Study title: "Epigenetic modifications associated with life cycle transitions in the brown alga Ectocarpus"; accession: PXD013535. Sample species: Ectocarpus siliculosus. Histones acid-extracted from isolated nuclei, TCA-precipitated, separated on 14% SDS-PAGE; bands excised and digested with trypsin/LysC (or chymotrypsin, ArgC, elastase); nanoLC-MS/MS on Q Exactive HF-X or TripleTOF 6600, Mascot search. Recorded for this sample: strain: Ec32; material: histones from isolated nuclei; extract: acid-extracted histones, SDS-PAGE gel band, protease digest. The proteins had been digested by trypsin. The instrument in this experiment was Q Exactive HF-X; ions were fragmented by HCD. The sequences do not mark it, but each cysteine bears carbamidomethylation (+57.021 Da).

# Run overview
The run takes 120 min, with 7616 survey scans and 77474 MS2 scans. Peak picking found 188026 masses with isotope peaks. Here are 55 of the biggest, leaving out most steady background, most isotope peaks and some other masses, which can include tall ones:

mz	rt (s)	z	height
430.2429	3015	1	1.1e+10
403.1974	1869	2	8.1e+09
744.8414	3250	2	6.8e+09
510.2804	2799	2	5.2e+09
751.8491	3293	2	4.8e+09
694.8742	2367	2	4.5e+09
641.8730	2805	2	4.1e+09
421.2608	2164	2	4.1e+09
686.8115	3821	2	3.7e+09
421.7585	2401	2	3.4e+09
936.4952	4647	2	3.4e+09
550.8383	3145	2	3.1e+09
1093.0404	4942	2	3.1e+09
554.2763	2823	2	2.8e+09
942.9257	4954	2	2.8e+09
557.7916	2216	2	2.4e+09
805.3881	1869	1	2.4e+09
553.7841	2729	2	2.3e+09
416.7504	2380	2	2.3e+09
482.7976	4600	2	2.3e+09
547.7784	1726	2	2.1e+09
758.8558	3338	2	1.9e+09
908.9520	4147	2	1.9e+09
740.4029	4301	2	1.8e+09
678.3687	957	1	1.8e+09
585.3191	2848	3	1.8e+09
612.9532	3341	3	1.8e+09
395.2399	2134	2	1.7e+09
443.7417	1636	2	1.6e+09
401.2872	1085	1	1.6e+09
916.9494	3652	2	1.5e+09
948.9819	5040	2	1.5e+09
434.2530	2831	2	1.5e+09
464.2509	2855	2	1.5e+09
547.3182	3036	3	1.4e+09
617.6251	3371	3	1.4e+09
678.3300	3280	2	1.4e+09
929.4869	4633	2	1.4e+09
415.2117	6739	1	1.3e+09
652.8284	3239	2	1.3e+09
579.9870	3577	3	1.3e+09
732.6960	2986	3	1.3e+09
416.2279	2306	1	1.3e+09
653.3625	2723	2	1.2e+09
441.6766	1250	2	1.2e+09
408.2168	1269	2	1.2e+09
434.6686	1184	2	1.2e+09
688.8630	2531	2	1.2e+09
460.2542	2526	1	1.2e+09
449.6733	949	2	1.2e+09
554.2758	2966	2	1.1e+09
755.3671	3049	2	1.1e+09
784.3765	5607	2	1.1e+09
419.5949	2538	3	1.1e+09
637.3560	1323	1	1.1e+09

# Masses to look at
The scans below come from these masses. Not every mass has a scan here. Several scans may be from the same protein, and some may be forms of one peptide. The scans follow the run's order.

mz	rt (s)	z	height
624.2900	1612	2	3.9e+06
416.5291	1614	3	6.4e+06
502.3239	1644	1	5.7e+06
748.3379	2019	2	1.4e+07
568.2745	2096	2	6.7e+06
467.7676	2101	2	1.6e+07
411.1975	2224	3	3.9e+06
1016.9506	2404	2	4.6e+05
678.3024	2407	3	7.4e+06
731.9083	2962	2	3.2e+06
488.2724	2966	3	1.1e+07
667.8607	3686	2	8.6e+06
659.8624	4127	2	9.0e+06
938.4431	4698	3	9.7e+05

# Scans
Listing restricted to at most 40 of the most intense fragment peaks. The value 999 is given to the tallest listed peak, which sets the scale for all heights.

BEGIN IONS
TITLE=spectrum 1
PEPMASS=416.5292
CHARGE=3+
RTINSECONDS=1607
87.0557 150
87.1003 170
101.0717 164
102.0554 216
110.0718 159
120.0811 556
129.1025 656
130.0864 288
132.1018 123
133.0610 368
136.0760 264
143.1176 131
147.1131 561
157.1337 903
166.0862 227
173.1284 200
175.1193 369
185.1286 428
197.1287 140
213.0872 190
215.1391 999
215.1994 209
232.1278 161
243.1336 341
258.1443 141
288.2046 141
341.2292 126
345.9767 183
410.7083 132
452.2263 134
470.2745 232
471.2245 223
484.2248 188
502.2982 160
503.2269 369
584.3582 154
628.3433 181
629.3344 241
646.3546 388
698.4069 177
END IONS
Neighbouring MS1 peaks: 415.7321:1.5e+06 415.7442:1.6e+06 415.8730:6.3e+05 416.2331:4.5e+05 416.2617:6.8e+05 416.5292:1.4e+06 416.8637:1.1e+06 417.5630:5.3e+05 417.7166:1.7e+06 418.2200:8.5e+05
Peak annotations: 147.1131 is y1, 503.2269 is y8++, 243.1336 is b2, 129.1025 is y1-H2O, 130.0864 is y1-NH3, 258.1443 is y2-NH3, 471.2245 is y8-CH4SO++, 215.1391 is a2, 101.0717 is Q immonium, 102.0554 is E immonium, 110.0718 is H immonium, 120.0811 is F immonium
Proposed sequence: LEPDM[Oxidation]HSFQK
Reliability: 0.60
Could also be: none close
From: Tic22-like (Esi_0371_0006, D7FZH1), if the peptide is right

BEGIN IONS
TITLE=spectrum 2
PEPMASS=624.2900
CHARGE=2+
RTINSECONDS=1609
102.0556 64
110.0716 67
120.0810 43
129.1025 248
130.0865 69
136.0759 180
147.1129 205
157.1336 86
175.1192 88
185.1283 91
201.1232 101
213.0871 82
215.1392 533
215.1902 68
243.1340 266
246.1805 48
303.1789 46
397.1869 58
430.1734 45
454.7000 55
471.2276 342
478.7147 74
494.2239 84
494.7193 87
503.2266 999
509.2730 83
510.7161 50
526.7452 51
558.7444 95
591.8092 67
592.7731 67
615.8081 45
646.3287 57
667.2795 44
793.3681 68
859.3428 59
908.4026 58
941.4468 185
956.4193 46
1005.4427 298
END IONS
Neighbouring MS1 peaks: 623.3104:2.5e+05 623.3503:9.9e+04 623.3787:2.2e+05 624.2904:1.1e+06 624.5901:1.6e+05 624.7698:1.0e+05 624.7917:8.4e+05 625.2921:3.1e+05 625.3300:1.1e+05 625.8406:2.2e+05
Peak annotations: 147.1129 is y1, 509.2730 is y4, 646.3287 is y5, 793.3681 is y6, 397.1869 is y6++, 454.7000 is y7++, 1005.4427 is y8, 503.2266 is y8++, 243.1340 is b2, 129.1025 is y1-H2O, 130.0865 is y1-NH3, 941.4468 is y8-CH4SO, 471.2276 is y8-CH4SO++, 494.2239 is y8-H2O++, 558.7444 is y9-H2O++, 215.1392 is a2, 213.0871 is int PD, 102.0556 is E immonium, 110.0716 is H immonium, 120.0810 is F immonium
Proposed sequence: LEPDM[Oxidation]HSFQK
Reliability: 0.99
Could also be: none close
From: Tic22-like (Esi_0371_0006, D7FZH1)

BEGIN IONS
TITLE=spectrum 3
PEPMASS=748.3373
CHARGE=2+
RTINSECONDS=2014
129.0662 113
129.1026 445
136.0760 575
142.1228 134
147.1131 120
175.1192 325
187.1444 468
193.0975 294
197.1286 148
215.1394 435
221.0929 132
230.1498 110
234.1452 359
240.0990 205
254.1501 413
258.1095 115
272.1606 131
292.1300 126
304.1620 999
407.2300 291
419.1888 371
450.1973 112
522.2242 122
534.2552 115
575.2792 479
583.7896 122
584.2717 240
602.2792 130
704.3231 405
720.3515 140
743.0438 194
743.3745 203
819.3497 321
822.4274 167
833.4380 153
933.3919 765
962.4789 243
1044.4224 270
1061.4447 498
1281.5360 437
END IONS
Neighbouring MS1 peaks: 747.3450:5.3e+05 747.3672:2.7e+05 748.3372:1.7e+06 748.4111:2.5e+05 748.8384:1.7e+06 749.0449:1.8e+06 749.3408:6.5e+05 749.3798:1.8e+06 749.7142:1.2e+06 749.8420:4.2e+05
Peak annotations: 175.1192 is y1, 304.1620 is y2, 419.1888 is y3, 575.2792 is y5, 704.3231 is y6, 819.3497 is y7, 933.3919 is y8, 1061.4447 is y9, 1281.5360 is y11, 215.1394 is b2, 272.1606 is b3, 1044.4224 is y9-NH3, 522.2242 is y9-H2O++, 197.1286 is b2-H2O, 254.1501 is b3-H2O, 187.1444 is a2, 193.0975 is int GY-CO, 221.0929 is int GY, 292.1300 is int YQ, 450.1973 is int TGYQ, 136.0760 is Y immonium
Proposed sequence: LTGYQNDEGVDER
Reliability: 0.99
Could also be: none close
From: Tic22-like (Esi_0371_0006, D7FZH1)

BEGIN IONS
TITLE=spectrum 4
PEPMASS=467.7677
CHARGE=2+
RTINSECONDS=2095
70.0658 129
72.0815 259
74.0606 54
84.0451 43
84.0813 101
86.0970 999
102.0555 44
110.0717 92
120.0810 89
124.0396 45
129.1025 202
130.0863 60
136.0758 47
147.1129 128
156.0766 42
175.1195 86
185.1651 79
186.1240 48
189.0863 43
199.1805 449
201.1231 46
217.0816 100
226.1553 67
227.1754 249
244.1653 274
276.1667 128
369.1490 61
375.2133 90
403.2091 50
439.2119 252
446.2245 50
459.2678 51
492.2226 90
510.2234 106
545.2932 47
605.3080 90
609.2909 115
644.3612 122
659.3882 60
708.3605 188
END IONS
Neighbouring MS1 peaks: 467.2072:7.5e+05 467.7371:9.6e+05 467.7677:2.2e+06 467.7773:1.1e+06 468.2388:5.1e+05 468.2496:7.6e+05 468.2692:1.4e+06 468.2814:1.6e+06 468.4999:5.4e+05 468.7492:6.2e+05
Peak annotations: 147.1129 is y1, 510.2234 is y4, 609.2909 is y5, 708.3605 is y6, 227.1754 is b2, 129.1025 is y1-H2O, 130.0863 is y1-NH3, 446.2245 is y4-CH4SO, 545.2932 is y5-CH4SO, 644.3612 is y6-CH4SO, 199.1805 is a2, 72.0815 is V immonium, 84.0451 is E-H2O immonium, 84.0813 is K-NH3 immonium, 86.0970 is L/I immonium, 102.0555 is E immonium
Proposed sequence: ILVVSM[Oxidation]EK
Reliability: 0.99
Could also be: none close
From: Tic22-like (Esi_0371_0006, D7FZH1)

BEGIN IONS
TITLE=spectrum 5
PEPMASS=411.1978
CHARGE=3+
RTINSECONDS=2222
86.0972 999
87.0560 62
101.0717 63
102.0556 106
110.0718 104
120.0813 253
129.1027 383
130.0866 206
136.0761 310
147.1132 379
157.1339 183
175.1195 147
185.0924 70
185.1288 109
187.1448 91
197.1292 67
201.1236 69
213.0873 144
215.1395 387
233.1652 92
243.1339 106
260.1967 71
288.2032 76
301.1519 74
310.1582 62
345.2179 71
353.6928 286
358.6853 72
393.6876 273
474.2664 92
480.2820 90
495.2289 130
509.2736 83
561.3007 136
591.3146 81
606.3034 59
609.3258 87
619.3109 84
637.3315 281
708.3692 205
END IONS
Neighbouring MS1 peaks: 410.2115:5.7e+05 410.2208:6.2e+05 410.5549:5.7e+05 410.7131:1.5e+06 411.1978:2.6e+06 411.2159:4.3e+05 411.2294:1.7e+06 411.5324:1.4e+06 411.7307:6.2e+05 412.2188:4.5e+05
Relative to scan 2, the neutral mass is about 15.99 Da lighter. Recurring here: that scan's b2, y1 and y4. Moved by the same mass, divided by the ion's charge: that scan's y8++ to 495.2289.
Peak annotations: 147.1132 is y1, 509.2736 is y4, 495.2289 is y8++, 243.1339 is b2, 129.1027 is y1-H2O, 130.0866 is y1-NH3, 215.1395 is a2, 86.0972 is L/I immonium, 101.0717 is Q immonium, 102.0556 is E immonium, 110.0718 is H immonium, 120.0813 is F immonium
Proposed sequence: LEPDMHSFQK
Reliability: 0.90
Could also be: none close
From: Tic22-like (Esi_0371_0006, D7FZH1)

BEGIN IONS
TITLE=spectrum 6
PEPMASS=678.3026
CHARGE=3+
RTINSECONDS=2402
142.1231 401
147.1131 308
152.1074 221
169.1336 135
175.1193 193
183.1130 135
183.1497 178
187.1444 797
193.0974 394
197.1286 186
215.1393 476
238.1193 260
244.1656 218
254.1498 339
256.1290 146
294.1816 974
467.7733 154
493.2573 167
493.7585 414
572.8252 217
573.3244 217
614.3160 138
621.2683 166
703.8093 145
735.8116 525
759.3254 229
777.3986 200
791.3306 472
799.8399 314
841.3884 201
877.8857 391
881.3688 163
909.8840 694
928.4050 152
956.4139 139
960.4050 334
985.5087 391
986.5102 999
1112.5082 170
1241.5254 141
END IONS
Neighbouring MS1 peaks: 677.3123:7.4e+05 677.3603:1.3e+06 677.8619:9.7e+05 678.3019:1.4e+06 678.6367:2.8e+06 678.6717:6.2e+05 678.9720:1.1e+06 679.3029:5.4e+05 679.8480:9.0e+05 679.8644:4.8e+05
Relative to scan 3, the neutral mass is about 537.23 Da heavier. The peaks in common include that scan's b2. Shifted by that mass: that scan's y2 to 841.3884 (y6 here), y3 to 956.4139 (y7 here), y5 to 1112.5082 (y9 here).
Peak annotations: 147.1131 is y1, 294.1816 is y2, 841.3884 is y6, 956.4139 is y7, 1112.5082 is y9, 735.8116 is y12++, 799.8399 is y13++, 881.3688 is y14++, 909.8840 is y15++, 960.4050 is y16++, 215.1393 is b2, 703.8093 is y12-CH4SO++, 791.3306 is y13-NH3++, 877.8857 is y15-CH4SO++, 928.4050 is y16-CH4SO++, 197.1286 is b2-H2O, 254.1498 is b3-H2O, 187.1444 is a2, 244.1656 is a3
Proposed sequence: LTGYQNDEGVDERM[Oxidation]DFK
Reliability: 0.99
Could also be: none close
From: Tic22-like (Esi_0371_0006, D7FZH1)

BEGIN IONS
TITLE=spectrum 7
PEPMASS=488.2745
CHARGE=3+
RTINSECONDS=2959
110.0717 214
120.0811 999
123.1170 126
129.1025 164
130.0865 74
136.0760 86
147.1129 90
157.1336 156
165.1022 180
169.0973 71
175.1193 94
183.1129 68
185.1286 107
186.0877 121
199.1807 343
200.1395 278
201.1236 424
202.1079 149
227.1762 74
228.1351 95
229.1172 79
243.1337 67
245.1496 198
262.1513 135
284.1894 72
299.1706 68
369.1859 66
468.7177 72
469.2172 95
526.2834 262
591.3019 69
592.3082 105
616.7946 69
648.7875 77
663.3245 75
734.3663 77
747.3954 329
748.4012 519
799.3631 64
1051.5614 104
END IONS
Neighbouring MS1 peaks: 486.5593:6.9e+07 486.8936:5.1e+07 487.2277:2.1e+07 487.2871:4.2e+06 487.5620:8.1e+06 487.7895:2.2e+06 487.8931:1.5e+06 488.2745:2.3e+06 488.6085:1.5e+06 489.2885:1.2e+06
Peak annotations: 147.1129 is y1, 1051.5614 is y9, 526.2834 is y9++, 185.1286 is b2, 299.1706 is b3, 129.1025 is y1-H2O, 130.0865 is y1-NH3, 157.1336 is a2, 120.0811 is F immonium
Proposed sequence: LANLPAFM[Oxidation]VTNKK
Reliability: 0.90
Could also be: none close
From: Tic22-like (Esi_0371_0006, D7FZH1)

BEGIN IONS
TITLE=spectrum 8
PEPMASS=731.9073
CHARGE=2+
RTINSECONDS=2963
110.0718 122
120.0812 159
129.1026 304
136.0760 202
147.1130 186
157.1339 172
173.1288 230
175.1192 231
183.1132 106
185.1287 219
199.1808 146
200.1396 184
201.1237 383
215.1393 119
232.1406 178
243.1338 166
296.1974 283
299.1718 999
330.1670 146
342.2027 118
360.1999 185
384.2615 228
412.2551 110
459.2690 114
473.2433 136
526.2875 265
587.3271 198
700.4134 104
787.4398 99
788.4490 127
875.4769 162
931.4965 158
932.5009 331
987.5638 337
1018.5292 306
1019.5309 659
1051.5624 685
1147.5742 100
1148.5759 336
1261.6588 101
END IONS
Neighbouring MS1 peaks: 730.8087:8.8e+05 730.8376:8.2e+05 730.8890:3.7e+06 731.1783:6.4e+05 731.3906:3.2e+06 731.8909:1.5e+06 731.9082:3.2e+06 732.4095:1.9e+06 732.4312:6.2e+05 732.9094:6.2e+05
Same neutral mass as scan 7, in a different charge state and at about the same time. The peaks in common include scan 7's b2, b3, y1, y9 and y9++.
Peak annotations: 147.1130 is y1, 1051.5624 is y9, 526.2875 is y9++, 185.1287 is b2, 299.1718 is b3, 412.2551 is b4, 129.1026 is y1-H2O, 987.5638 is y9-CH4SO, 1261.6588 is y11-NH3, 157.1339 is a2, 384.2615 is a4, 120.0812 is F immonium
Proposed sequence: LANLPAFM[Oxidation]VTNKK
Reliability: 0.90
Could also be: none close
From: Tic22-like (Esi_0371_0006, D7FZH1)
Probably co-isolated: ISLESGSSIQVQGR/2 at m/z 730.89, with 175.1192 is y1, 201.1237 is b2, 232.1406 is y2, 360.1999 is y3, 459.2690 is y4, 587.3271 is y5, 700.4134 is y6, 787.4398 is y7, 931.4965 is y9, 1018.5292 is y10, 1147.5742 is y11

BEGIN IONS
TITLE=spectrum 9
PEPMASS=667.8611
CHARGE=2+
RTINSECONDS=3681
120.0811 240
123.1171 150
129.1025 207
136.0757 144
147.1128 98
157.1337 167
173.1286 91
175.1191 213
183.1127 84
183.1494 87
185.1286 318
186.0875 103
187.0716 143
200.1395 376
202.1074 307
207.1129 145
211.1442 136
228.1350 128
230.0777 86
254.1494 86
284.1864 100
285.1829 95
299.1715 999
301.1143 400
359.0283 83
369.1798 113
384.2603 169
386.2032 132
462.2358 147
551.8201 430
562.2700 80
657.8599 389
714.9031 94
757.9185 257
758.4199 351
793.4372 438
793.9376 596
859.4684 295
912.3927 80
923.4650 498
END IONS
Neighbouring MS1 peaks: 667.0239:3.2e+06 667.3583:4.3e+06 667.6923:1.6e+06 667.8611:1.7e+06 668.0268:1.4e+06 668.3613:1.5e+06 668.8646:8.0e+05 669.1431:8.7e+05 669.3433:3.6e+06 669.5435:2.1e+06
Against scan 8, this peptide measures about 128.09 Da lighter. Shared peaks include that scan's b2, b3 and y1. Moved by the same mass, divided by the ion's charge: that scan's y9 to 923.4650 (y8 here), y9++ to 462.2358 (y8++ here).
Peak annotations: 147.1128 is y1, 923.4650 is y8, 462.2358 is y8++, 185.1286 is b2, 299.1715 is b3, 129.1025 is y1-H2O, 859.4684 is y8-CH4SO, 157.1337 is a2, 562.2700 is int PAFM[Oxidation]V, 120.0811 is F immonium
Proposed sequence: LANLPAFM[Oxidation]VTNK
Reliability: 0.90
Could also be: none close
From: Tic22-like (Esi_0371_0006, D7FZH1)

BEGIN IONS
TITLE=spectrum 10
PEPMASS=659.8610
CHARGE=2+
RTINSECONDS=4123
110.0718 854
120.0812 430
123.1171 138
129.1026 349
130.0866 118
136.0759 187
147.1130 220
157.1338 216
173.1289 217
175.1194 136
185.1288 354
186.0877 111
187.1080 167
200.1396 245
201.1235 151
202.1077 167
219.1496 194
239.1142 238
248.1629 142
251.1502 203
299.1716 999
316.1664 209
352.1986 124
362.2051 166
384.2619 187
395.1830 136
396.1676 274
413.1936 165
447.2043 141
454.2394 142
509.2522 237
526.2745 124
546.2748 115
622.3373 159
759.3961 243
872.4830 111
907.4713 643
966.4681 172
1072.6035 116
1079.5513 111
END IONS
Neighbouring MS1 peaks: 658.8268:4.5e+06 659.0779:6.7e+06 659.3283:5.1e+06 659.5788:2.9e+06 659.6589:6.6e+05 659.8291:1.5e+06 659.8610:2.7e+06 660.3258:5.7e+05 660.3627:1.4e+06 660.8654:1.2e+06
Against scan 9, the neutral mass is about 16.00 Da lighter. Recurring here: scan 9's b2, b3 and y1. Shifted by that mass, divided by the ion's charge: scan 9's y8 to 907.4713, y8++ to 454.2394.
Peak annotations: 147.1130 is y1, 362.2051 is y3, 907.4713 is y8, 454.2394 is y8++, 185.1288 is b2, 299.1716 is b3, 129.1026 is y1-H2O, 130.0866 is y1-NH3, 157.1338 is a2, 316.1664 is int PAF, 447.2043 is int PAFM, 546.2748 is int PAFMV, 120.0812 is F immonium
Proposed sequence: LANLPAFMVTNK
Reliability: 0.90
Could also be: none close
From: Tic22-like (Esi_0371_0006, D7FZH1)
Probably co-isolated: QFHLIM[Oxidation]DDVSITHLTFGHEFTK/4 at m/z 658.83, with 248.1629 is y2, 413.1936 is b3, 526.2745 is b4, 966.4681 is y8, 1079.5513 is y9

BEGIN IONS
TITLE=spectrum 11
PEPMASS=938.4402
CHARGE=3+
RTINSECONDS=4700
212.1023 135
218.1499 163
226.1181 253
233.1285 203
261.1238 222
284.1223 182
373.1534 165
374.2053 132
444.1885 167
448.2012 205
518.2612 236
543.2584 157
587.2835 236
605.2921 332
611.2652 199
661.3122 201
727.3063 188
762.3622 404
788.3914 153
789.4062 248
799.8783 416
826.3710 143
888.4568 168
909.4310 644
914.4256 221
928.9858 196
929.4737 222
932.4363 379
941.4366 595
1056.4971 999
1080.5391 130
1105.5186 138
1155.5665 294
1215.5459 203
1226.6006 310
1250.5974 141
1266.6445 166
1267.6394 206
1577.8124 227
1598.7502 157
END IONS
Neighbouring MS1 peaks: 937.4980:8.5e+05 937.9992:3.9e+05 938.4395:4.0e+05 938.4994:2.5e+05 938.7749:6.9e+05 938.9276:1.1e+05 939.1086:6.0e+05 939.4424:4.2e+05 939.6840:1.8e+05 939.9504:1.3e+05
Peak annotations: 218.1499 is y2, 448.2012 is y4, 661.3122 is y6, 762.3622 is y7, 909.4310 is y8, 1056.4971 is y9, 1155.5665 is y10, 1226.6006 is y11, 1598.7502 is y14, 799.8783 is y14++, 941.4366 is y17++, 518.2612 is b5, 605.2921 is b6, 932.4363 is b9, 1215.5459 is b12, 587.2835 is b6-H2O, 914.4256 is b9-H2O, 226.1181 is int PQ, 233.1285 is int PY-CO, 261.1238 is int PY, 284.1223 is int EPG, 373.1534 is int PQM[Oxidation], 374.2053 is int PYL, 444.1885 is int PQM[Oxidation]A, 543.2584 is int PQM[Oxidation]AV, 611.2652 is int PTEPGE
Proposed sequence: GSPYLSPTEPGEPQM[Oxidation]AVFFTNVDDAK
Reliability: 0.90
Could also be: none close
From: Tic22-like (Esi_0371_0006, D7FZH1)

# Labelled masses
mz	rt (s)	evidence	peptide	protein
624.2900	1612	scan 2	LEPDM[Oxidation]HSFQK	Tic22-like (D7FZH1)
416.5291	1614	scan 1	LEPDM[Oxidation]HSFQK (uncertain)	Tic22-like (D7FZH1), if the peptide is right
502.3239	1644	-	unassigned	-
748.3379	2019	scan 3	LTGYQNDEGVDER	Tic22-like (D7FZH1)
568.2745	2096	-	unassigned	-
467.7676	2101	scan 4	ILVVSM[Oxidation]EK	Tic22-like (D7FZH1)
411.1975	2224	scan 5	LEPDMHSFQK	Tic22-like (D7FZH1)
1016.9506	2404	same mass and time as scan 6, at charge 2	LTGYQNDEGVDERM[Oxidation]DFK	Tic22-like (D7FZH1)
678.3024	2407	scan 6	LTGYQNDEGVDERM[Oxidation]DFK	Tic22-like (D7FZH1)
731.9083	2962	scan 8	LANLPAFM[Oxidation]VTNKK	Tic22-like (D7FZH1)
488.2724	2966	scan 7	LANLPAFM[Oxidation]VTNKK	Tic22-like (D7FZH1)
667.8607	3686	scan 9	LANLPAFM[Oxidation]VTNK	Tic22-like (D7FZH1)
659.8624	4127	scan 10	LANLPAFMVTNK	Tic22-like (D7FZH1)
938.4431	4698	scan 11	GSPYLSPTEPGEPQM[Oxidation]AVFFTNVDDAK	Tic22-like (D7FZH1)

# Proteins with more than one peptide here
- Scans 2, 3, 4, 5, 6, 7, 8, 9, 10 and 11: 7 peptides of Tic22-like (Esi_0371_0006, D7FZH1). These scans cover residues 171-209, 227-234 and 245-271 of its 389 residues. Scan 1 may belong here too.